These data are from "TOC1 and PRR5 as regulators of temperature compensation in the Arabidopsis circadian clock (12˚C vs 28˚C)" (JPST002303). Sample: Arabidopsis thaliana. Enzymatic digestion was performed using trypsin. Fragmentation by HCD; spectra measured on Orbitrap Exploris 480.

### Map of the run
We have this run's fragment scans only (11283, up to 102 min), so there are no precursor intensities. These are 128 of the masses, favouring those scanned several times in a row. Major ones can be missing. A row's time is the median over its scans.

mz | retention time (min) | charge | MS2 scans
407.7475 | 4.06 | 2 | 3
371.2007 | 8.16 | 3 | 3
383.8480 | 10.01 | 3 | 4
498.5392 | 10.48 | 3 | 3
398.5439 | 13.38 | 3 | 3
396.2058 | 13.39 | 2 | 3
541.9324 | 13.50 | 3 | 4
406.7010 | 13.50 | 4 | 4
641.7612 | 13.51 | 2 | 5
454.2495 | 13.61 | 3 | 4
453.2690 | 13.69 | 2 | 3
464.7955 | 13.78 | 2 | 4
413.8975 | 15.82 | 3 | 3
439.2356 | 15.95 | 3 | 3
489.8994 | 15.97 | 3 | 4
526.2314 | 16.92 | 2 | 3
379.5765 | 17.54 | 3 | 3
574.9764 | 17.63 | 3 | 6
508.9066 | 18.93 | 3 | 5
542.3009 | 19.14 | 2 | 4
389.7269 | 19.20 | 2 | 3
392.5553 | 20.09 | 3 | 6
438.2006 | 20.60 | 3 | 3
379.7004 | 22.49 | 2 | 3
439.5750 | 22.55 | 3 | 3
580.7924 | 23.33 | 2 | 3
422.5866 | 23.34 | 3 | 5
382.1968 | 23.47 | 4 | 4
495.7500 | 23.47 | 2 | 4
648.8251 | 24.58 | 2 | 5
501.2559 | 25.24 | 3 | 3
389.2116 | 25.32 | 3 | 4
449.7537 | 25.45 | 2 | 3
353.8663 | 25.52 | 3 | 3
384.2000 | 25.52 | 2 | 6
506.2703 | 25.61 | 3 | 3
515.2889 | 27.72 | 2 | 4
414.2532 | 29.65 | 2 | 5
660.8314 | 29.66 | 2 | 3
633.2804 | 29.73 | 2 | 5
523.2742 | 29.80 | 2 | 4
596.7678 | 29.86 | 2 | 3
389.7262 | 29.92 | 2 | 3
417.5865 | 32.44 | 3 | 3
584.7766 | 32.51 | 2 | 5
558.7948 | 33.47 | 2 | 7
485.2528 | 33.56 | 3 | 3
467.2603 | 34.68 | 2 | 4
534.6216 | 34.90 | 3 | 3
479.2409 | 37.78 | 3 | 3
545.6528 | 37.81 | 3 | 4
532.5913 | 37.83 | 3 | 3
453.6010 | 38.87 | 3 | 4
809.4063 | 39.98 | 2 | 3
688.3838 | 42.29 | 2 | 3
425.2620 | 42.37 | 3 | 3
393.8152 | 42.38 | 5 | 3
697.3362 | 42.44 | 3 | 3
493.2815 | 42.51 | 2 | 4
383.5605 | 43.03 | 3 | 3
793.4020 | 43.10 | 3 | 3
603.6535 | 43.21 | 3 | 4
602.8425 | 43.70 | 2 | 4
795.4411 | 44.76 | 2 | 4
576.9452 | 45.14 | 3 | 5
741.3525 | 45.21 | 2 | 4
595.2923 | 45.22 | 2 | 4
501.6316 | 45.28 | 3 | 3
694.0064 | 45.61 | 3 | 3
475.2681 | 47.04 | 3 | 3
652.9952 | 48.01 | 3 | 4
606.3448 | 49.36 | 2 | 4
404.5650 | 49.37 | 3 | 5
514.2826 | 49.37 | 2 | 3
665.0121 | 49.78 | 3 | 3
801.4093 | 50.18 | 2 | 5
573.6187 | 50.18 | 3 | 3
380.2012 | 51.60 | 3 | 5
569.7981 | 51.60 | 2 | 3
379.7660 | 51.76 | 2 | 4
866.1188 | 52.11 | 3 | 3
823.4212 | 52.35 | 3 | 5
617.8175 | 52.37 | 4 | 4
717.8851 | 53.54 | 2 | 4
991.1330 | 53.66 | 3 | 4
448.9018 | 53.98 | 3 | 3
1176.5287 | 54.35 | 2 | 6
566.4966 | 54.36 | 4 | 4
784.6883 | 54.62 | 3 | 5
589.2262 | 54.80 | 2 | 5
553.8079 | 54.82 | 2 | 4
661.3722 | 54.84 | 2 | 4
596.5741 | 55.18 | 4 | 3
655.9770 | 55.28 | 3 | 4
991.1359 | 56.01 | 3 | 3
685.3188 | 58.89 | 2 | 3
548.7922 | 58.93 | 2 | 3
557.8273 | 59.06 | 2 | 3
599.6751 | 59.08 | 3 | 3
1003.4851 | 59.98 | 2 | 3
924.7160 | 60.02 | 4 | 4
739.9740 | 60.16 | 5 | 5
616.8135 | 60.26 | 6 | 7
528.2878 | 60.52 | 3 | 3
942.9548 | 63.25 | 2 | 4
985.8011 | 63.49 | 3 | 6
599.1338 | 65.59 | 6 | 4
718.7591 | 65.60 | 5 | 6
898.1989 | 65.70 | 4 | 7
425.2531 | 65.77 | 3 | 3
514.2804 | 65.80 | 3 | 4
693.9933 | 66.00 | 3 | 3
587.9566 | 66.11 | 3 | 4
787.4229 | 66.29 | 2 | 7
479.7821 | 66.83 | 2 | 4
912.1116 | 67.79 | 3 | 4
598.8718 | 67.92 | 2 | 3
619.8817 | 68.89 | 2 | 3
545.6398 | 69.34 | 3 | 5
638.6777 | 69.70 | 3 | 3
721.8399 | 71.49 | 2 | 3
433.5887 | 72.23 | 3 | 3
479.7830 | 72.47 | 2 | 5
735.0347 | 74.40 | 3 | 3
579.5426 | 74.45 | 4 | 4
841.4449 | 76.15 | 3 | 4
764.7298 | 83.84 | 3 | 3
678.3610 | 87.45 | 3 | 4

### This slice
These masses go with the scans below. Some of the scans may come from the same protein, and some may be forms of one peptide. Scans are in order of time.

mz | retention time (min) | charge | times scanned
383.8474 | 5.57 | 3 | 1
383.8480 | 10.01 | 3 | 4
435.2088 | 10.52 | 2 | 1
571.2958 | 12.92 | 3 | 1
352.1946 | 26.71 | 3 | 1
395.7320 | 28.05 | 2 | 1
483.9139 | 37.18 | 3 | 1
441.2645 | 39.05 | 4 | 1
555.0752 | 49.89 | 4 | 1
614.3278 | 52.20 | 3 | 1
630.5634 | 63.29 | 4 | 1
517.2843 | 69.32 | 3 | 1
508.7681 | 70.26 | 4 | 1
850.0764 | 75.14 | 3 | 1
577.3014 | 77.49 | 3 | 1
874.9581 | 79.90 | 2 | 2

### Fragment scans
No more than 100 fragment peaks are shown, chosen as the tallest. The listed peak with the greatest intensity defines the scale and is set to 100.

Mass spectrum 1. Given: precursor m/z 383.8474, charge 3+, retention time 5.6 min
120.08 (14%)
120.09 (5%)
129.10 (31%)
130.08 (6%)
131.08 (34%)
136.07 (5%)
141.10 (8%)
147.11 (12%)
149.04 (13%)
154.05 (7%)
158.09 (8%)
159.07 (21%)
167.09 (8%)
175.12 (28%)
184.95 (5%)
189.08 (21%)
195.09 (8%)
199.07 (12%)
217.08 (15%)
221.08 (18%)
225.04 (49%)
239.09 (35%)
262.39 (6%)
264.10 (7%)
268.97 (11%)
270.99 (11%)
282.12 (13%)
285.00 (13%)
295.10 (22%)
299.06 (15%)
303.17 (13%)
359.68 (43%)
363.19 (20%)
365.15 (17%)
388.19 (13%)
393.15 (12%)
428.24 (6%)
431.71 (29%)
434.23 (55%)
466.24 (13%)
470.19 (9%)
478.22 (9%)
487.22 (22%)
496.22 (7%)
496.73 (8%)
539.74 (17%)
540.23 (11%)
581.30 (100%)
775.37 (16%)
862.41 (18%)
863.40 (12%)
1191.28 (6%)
Fragment matches:
ion	m/z
y(1) +R	175.12
y(3) +ST	363.19
y(4) +A	434.23
y(5) +F	581.30
y(6)^2+ +H	359.68
y(7) +G	775.37
y(7)^2+	388.19
y(8) +S	862.41
y(8)^2+	431.71
y(9)^2+ +E	496.22
y(10)^2+ +S	539.74
b(2) +AS	159.07
y(1)-NH3	158.09
y(9)-H2O^2+	487.22
a(2)	131.08
int GH-CO	167.09
int ST	189.08
int GH	195.09
int SE-H2O	199.07
int SE	217.08
int SGH-H2O	264.10
int SGH	282.12
Imm-F	120.08
y(9)^2+ 13C	496.73
Interpretation: ASESGHFASTR (prob. 99%)
Protein: TIC-like protein (TKL, F4J0W8)

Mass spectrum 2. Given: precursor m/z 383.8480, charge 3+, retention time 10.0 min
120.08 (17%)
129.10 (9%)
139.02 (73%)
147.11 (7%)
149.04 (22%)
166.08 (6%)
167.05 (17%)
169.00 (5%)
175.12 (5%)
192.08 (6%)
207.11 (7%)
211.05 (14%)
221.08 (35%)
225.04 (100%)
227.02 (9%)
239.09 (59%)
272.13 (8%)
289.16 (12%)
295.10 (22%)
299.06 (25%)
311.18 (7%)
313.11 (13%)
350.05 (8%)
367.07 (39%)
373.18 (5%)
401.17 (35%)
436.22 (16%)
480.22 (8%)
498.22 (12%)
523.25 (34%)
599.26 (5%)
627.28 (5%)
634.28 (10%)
Fragment matches:
ion	m/z
y(1) +R	175.12
y(2) +N	289.16
y(3) +F	436.22
y(4) +S	523.25
b(3) +ERD	401.17
b(4) +P	498.22
y(2)-NH3	272.13
y(5)-H2O	634.28
b(3)-H2O^2+	192.08
b(4)-H2O	480.22
Imm-F	120.08
Interpretation: ERDPESFNR (prob. 99%)
Protein: TIC-like protein (TKL, F4J0W8)

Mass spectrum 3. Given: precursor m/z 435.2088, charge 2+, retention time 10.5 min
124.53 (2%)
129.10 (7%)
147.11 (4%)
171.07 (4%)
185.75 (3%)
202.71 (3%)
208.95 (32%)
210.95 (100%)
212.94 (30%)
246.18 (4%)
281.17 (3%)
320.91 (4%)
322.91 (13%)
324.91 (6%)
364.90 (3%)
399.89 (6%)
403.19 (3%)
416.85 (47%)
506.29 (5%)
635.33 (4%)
Fragment matches:
ion	m/z
y(1) +K	147.11
y(2) +V	246.18
y(4) +IM[+15.9949]	506.29
y(5) +E	635.33
y(1)-H2O	129.10
Interpretation: M[+15.9949]SEIM[+15.9949]VK (prob. 90%)
Protein: Small ribosomal subunit protein eS1y (RPS3AB, Q42262)

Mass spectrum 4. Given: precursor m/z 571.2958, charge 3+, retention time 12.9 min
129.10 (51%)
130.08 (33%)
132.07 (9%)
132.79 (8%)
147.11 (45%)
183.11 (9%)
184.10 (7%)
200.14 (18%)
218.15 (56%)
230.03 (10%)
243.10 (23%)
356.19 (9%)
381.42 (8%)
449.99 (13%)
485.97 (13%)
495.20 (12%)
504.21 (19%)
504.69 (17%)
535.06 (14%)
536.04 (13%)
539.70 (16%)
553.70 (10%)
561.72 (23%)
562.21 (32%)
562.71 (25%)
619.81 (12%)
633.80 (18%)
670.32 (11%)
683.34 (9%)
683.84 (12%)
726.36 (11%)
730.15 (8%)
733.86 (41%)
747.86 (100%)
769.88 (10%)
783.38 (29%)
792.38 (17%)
Fragment matches:
ion	m/z
y(1) +K	147.11
y(2) +A	218.15
b(2) +NQ	243.10
b(3) +L	356.19
b(10)^2+	633.80
b(11)^2+ +V	683.34
b(12)^2+ +E	747.86
b(13)^2+ +A	783.38
y(1)-H2O	129.10
y(1)-NH3	130.08
y(2)-H2O	200.14
y(11)-NH3^2+	670.32
Interpretation: NQLPQRRDEEVEAK (prob. 90%)
Protein: Eukaryotic translation initiation factor 3 subunit D (TIF3D1, P56820)

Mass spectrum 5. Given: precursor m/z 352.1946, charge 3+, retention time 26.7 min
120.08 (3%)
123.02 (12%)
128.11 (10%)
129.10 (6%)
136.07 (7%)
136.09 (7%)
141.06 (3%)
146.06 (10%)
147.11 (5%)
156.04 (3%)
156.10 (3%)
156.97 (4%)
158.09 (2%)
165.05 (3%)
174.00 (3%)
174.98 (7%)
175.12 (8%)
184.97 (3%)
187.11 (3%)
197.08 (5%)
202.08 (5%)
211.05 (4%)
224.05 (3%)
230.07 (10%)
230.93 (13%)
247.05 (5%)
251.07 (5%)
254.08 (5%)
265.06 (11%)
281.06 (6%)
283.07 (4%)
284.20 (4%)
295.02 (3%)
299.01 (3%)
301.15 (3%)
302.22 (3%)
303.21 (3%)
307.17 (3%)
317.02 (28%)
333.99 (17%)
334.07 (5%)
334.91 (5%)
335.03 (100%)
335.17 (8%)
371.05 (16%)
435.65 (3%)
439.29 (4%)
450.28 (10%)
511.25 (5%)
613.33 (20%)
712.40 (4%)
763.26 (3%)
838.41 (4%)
Fragment matches:
ion	m/z
y(1) +R	175.12
y(2) +K	303.21
y(3) +F	450.28
y(4) +Y	613.33
y(4)^2+	307.17
y(5) +V	712.40
y(1)-NH3	158.09
Imm-F	120.08
Imm-Y	136.07
Interpretation: INDVYFKR (prob. 90%)
Protein: Eukaryotic translation initiation factor isoform 4G-1 (EIF(ISO)4G1, Q93ZT6)

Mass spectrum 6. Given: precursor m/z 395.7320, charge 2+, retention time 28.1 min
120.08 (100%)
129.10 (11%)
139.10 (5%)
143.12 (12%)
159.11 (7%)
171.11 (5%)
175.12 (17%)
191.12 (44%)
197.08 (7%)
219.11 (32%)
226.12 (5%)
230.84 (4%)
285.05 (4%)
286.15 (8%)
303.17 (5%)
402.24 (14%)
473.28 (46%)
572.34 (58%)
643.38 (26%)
Fragment matches:
ion	m/z
y(1) +R	175.12
y(2) +Q	303.17
y(3) +V	402.24
y(4) +A	473.28
y(5) +V	572.34
y(6) +A	643.38
b(2) +FA	219.11
y(2)-NH3	286.15
a(2)	191.12
int AV-CO	143.12
int AV	171.11
Imm-F	120.08
Interpretation: FAVAVQR (prob. 99%)
Protein: Tetratricopeptide repeat (TPR)-containing protein (C24_LOCUS26457, A0A5S9YHS6)

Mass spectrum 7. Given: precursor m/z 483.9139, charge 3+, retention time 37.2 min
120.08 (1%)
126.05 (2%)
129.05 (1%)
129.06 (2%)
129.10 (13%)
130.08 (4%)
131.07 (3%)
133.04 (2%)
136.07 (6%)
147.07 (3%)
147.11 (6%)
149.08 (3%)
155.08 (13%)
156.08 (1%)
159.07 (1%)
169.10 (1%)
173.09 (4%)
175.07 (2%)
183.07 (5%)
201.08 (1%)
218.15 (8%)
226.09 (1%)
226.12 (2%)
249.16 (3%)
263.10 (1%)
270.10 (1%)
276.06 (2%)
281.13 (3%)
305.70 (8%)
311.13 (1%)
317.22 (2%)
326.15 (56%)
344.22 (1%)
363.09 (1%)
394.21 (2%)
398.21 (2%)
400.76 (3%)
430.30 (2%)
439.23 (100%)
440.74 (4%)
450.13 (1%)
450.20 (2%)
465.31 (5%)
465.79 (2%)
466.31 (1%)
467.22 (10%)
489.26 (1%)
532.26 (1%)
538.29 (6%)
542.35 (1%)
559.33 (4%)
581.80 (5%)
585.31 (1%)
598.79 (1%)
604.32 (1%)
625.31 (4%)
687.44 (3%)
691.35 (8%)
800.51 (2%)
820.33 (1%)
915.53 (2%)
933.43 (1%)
Fragment matches:
ion	m/z
y(1) +K	147.11
y(2) +A	218.15
y(3) +V	317.22
y(4) +L	430.30
y(5) +E	559.33
y(6) +K	687.44
y(6)^2+	344.22
y(7) +L	800.51
y(7)^2+	400.76
y(8) +D	915.53
y(9)^2+ +C[+57.0215]	538.29
y(10)^2+ +S	581.80
y(11)^2+ +S	625.31
b(2) +EA	201.08
y(1)-H2O	129.10
y(1)-NH3	130.08
b(2)-H2O	183.07
b(3)-H2O	270.10
a(2)	173.09
Imm-C(cam)	133.04
Interpretation: EASSC[+57.0215]DLKELVAK (prob. 99%)
Protein: Small ribosomal subunit protein eS1y (RPS3AB, Q42262)

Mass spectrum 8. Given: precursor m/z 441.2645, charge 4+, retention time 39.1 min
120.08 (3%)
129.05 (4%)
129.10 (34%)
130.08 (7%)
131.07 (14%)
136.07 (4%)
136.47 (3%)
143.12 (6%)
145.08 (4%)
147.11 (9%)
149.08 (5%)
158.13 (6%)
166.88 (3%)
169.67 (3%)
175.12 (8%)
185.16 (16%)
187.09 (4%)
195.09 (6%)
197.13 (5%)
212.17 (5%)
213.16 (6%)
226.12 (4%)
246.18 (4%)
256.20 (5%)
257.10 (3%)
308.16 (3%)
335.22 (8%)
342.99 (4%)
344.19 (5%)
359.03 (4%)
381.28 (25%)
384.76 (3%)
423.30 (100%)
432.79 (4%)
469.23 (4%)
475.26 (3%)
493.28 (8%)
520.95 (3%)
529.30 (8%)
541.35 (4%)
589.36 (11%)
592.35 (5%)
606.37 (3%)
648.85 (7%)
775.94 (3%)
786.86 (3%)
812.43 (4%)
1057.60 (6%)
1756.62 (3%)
Fragment matches:
ion	m/z
y(1) +K	147.11
y(2) +V	246.18
y(5) +PFV	589.36
y(9)	1057.60
y(9)^2+	529.30
b(2) +VL	213.16
b(6)	592.35
y(1)-H2O	129.10
y(1)-NH3	130.08
a(2)	185.16
Imm-F	120.08
Interpretation: VLGKGHLPENKPFVVK (prob. 90%)
Protein: Large ribosomal subunit protein uL15y (RPL27AB, Q9LR33) (or a close relative)

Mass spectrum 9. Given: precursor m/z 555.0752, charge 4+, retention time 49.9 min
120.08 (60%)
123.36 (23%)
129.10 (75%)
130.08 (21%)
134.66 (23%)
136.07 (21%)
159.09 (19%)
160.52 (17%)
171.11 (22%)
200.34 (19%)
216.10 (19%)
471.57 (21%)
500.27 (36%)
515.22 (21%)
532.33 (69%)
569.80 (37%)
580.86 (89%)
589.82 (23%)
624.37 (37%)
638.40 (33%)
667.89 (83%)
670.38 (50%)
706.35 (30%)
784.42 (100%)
Fragment matches:
ion	m/z
y(5)	638.40
y(9)^2+	532.33
y(10)^2+ +P	580.86
y(11)^2+ +S	624.37
y(12)^2+ +S	667.89
b(6)	670.38
b(7) +N	784.42
int LG	171.11
Interpretation: RITELGNVSSPPSKIPLRPR (prob. 90%)
Protein: F18O14.25 (Q9LN45)

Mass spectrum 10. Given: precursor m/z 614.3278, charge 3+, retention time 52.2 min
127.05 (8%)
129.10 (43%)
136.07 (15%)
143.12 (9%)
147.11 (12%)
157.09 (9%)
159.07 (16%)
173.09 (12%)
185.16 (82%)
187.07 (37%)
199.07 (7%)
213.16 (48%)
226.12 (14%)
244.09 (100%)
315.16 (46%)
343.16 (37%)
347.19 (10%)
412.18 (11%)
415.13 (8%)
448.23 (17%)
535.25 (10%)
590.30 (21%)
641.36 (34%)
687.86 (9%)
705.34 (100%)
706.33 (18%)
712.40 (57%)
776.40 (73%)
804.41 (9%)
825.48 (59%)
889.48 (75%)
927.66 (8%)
Fragment matches: none made
Interpretation: no peptide assigned

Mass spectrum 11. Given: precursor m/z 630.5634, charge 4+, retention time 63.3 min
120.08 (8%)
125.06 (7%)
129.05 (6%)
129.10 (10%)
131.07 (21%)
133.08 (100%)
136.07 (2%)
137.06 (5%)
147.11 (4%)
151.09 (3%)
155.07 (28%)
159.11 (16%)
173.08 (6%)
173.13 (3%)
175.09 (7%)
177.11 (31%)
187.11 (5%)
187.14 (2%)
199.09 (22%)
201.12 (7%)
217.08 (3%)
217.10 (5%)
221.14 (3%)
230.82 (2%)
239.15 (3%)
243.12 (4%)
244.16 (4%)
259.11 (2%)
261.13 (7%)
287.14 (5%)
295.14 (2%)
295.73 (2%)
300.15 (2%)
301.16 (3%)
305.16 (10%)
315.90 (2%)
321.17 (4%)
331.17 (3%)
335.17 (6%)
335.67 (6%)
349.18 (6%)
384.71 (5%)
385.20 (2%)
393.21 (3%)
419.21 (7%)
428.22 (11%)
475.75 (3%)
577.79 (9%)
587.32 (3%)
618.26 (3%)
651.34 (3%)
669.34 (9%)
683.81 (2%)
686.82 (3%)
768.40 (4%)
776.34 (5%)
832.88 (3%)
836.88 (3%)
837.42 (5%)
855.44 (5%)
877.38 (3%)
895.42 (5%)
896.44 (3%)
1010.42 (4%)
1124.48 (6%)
Fragment matches:
ion	m/z
y(1) +K	147.11
y(5)	651.34
y(7) +ED	895.42
y(9) +ND	1124.48
y(13)^2+	776.34
y(14)^2+ +L	832.88
b(5)	669.34
b(5)^2+	335.17
b(6) +V	768.40
b(6)^2+	384.71
b(7) +S	855.44
b(7)^2+	428.22
b(10)^2+ +LAD	577.79
y(1)-H2O	129.10
y(10)-NH3^2+	618.26
b(7)-H2O	837.42
b(7)-H2O^2+	419.21
b(8)-H2O^2+	475.75
Imm-F	120.08
Imm-Y	136.07
Interpretation: HRVFEVSLADLQNDEDNAYRK (prob. 90%)
Protein: Small ribosomal subunit protein eS1y (RPS3AB, Q42262)

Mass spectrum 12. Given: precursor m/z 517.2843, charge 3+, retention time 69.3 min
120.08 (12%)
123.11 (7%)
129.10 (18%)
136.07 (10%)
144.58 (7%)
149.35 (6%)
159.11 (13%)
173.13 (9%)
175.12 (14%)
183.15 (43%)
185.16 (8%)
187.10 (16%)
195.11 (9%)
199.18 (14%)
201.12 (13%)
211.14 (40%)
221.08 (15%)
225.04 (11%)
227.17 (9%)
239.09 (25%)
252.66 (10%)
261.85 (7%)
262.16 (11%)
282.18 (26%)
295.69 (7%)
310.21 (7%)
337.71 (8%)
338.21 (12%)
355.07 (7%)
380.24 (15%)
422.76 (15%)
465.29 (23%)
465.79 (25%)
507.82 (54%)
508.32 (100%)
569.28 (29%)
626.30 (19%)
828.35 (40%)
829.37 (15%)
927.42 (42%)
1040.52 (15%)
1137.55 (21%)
Fragment matches:
ion	m/z
y(1) +R	175.12
y(4) +YC[+57.0215]K	626.30
y(6) +SD	828.35
y(7) +V	927.42
y(9) +PL	1137.55
y(9)^2+	569.28
b(2) +VS	187.10
b(3)-H2O	282.18
a(2)	159.11
int PLV	310.21
Imm-Y	136.07
Interpretation: VSLLPLVSDYC[+57.0215]KR (prob. 90%)
Protein: TIC-like protein (TKL, F4J0W8)

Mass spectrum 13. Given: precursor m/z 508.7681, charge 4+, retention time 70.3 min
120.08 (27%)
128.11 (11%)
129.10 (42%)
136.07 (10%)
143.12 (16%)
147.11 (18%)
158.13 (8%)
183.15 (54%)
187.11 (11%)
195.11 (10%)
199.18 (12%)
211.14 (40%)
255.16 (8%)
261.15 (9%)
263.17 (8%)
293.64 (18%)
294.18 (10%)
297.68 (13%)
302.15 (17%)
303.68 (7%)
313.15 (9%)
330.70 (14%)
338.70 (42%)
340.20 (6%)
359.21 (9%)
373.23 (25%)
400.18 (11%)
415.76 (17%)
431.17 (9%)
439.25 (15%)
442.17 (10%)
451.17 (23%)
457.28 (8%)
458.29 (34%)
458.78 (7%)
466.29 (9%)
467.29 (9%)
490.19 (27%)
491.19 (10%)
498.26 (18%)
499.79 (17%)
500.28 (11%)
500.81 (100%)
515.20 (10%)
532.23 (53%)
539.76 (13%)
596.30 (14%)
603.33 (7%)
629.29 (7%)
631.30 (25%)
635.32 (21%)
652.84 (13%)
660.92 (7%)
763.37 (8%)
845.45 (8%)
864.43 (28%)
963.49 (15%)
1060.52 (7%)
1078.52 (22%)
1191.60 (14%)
Fragment matches:
ion	m/z
y(1) +K	147.11
y(2) +F	294.18
y(4) +GF	498.26
y(5) +H	635.32
y(6) +Q	763.37
y(7) +T	864.43
y(8) +V	963.49
y(9) +D	1078.52
y(9)^2+	539.76
y(10) +I	1191.60
y(10)^2+	596.30
y(11)^2+ +L	652.84
b(5)	532.23
b(6) +V	631.30
y(1)-H2O	129.10
y(9)-H2O	1060.52
b(4)-H2O	400.18
b(5)-NH3	515.20
int PLID	439.25
Imm-F	120.08
Interpretation: SSKDNVPLIDVTQHGFFK (prob. 99%)
Protein: Large ribosomal subunit protein uL15y (RPL27AB, Q9LR33)

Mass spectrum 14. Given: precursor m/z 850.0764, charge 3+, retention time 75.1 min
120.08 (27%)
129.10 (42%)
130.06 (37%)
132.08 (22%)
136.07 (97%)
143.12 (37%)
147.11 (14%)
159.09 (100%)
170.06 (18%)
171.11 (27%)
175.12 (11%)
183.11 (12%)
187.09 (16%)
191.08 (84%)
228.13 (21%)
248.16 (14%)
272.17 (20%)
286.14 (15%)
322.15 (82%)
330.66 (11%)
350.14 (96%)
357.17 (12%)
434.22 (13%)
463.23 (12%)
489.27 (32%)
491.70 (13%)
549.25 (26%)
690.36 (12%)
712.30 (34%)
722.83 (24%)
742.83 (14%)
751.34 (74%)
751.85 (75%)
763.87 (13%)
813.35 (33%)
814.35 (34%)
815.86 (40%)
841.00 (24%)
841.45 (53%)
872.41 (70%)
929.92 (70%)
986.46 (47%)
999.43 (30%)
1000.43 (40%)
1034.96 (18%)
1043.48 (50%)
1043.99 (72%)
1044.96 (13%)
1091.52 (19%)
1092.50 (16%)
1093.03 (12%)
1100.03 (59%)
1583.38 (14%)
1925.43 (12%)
Fragment matches:
ion	m/z
y(1) +R	175.12
y(4) +SNL	489.27
y(12)^2+	722.83
y(13)^2+ +G	751.34
y(14)^2+ +E	815.86
y(15)^2+ +I	872.41
y(16)^2+ +D	929.92
y(17)^2+ +L	986.46
y(18)^2+ +N	1043.48
y(19)^2+ +L	1100.03
b(2) +YW	350.14
b(3) +L	463.23
y(13)-NH3^2+	742.83
y(18)-NH3^2+	1034.96
y(19)-NH3^2+	1091.52
a(2)	322.15
int LN	228.13
Imm-Y	136.07
Imm-W	159.09
y(13)^2+ 13C	751.85
y(18)^2+ 13C	1043.99
Interpretation: YWLNLDIEGPNQETDRDSNLR (prob. 99%)
Protein: TIC-like protein (TKL, F4J0W8)

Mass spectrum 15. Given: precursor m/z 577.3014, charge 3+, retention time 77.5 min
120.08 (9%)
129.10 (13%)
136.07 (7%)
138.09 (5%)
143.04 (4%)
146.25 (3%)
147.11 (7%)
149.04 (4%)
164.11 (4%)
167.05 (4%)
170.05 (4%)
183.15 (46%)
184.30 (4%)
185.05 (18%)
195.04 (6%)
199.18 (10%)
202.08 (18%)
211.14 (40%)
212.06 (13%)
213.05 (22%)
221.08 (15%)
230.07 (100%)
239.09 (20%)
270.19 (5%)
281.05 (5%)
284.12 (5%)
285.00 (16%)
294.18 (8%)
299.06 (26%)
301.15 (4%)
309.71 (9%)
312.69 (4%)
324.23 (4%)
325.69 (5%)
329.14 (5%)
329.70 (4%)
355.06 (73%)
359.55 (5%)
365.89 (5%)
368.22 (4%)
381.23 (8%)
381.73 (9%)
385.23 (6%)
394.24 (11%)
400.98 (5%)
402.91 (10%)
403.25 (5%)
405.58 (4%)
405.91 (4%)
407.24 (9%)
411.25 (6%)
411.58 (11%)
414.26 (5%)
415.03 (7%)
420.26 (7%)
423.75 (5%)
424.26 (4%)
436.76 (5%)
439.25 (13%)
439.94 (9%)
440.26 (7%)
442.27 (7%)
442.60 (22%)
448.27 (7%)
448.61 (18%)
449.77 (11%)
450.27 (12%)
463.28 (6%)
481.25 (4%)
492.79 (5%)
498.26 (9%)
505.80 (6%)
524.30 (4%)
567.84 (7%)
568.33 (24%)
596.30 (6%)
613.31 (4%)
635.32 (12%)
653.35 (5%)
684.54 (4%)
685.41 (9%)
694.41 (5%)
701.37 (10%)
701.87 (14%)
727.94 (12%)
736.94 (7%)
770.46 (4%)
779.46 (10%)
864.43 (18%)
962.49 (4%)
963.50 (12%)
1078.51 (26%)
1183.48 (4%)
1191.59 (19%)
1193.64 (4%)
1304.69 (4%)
Against scan 13, the neutral mass is about 302.16 Da lighter. Shared peaks include that scan's y(2), y(4), y(5), y(7), y(8), y(9), y(10) and y(10)^2+. Moved by the same mass: that scan's b(5) to 230.07 (b(2) here), b(6) to 329.14 (b(3) here).
Fragment matches:
ion	m/z
y(1) +K	147.11
y(2) +F	294.18
y(4) +GF	498.26
y(5) +H	635.32
y(7) +TQ	864.43
y(8) +V	963.50
y(9) +D	1078.51
y(10) +I	1191.59
y(10)^2+	596.30
y(11) +L	1304.69
y(12)^2+ +P	701.37
b(2) +DN	230.07
b(3) +V	329.14
y(1)-H2O	129.10
b(2)-H2O	212.06
b(2)-NH3	213.05
a(2)	202.08
a(3)	301.15
int PLID	439.25
Imm-F	120.08
y(12)^2+ 13C	701.87
Interpretation: DNVPLIDVTQHGFFK (prob. 99%)
Protein: Large ribosomal subunit protein uL15y (RPL27AB, Q9LR33) (or a close relative)

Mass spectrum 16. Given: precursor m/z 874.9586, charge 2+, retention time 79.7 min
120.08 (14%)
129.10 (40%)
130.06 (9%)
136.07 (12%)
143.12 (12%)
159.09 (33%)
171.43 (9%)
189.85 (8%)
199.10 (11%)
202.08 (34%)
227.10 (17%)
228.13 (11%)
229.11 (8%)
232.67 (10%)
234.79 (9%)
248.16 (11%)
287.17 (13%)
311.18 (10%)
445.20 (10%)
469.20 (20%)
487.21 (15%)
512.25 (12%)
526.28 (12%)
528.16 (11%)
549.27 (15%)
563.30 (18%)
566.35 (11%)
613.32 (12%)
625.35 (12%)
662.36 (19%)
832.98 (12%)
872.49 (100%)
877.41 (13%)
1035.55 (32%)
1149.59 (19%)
Fragment matches:
ion	m/z
y(2) +TK	248.16
y(5) +SDI	563.30
y(6) +V	662.36
y(8) +PL	872.49
y(9) +Y	1035.55
y(10) +N	1149.59
b(3) +SGG	202.08
b(6) +LGD	487.21
b(9) +LNY	877.41
y(1)-H2O	129.10
b(6)-H2O	469.20
int LN	228.13
int DL	229.11
int PLVSDI	625.35
Imm-Y	136.07
Interpretation: SGGLGDLNYPLVSDITK (prob. 60%) / SGGLGDLNYPLISDVTK (prob. 40%)
Protein: 2-Cys peroxiredoxin BAS1-like, chloroplastic (At5g06290, Q9C5R8), if the peptide is right

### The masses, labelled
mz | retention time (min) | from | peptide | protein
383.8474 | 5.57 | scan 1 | ASESGHFASTR | TKL
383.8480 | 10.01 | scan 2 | ERDPESFNR | TKL
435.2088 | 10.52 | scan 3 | M[+15.9949]SEIM[+15.9949]VK | RPS3AB
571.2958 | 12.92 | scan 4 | NQLPQRRDEEVEAK | TIF3D1
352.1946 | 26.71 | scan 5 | INDVYFKR | EIF(ISO)4G1
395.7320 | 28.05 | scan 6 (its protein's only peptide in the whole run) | FAVAVQR | Tetratricopeptide repeat (TPR)-containing protein (A0A5S9YHS6) (rests on one peptide)
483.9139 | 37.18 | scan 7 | EASSC[+57.0215]DLKELVAK | RPS3AB
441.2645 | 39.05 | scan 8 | VLGKGHLPENKPFVVK | RPL27AB (or a close relative)
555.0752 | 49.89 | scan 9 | RITELGNVSSPPSKIPLRPR | F18O14.25 (Q9LN45)
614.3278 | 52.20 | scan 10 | unassigned | -
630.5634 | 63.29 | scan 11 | HRVFEVSLADLQNDEDNAYRK | RPS3AB
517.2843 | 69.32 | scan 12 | VSLLPLVSDYC[+57.0215]KR | TKL
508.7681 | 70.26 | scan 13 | SSKDNVPLIDVTQHGFFK | RPL27AB
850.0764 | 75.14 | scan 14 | YWLNLDIEGPNQETDRDSNLR | TKL
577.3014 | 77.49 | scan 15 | DNVPLIDVTQHGFFK | RPL27AB (or a close relative)
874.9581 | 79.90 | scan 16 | SGGLGDLNYPLVSDITK (uncertain) | At5g06290, if the peptide is right

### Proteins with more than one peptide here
- Scans 1, 2, 12 and 14: 4 peptides of TIC-like protein (TKL, F4J0W8). These scans cover residues 50-58, 302-314, 344-364 and 512-522 of its 978 residues.
- Scans 3, 7 and 11: 3 peptides of Small ribosomal subunit protein eS1y (RPS3AB, Q42262). These scans cover residues 63-83 and 168-187 of its 262 residues.
- Scans 8, 13 and 15: 3 peptides of Large ribosomal subunit protein uL15y (RPL27AB, Q9LR33). These scans cover residues 90-123 of its 146 residues. 2 of the peptides could also come from a close relative.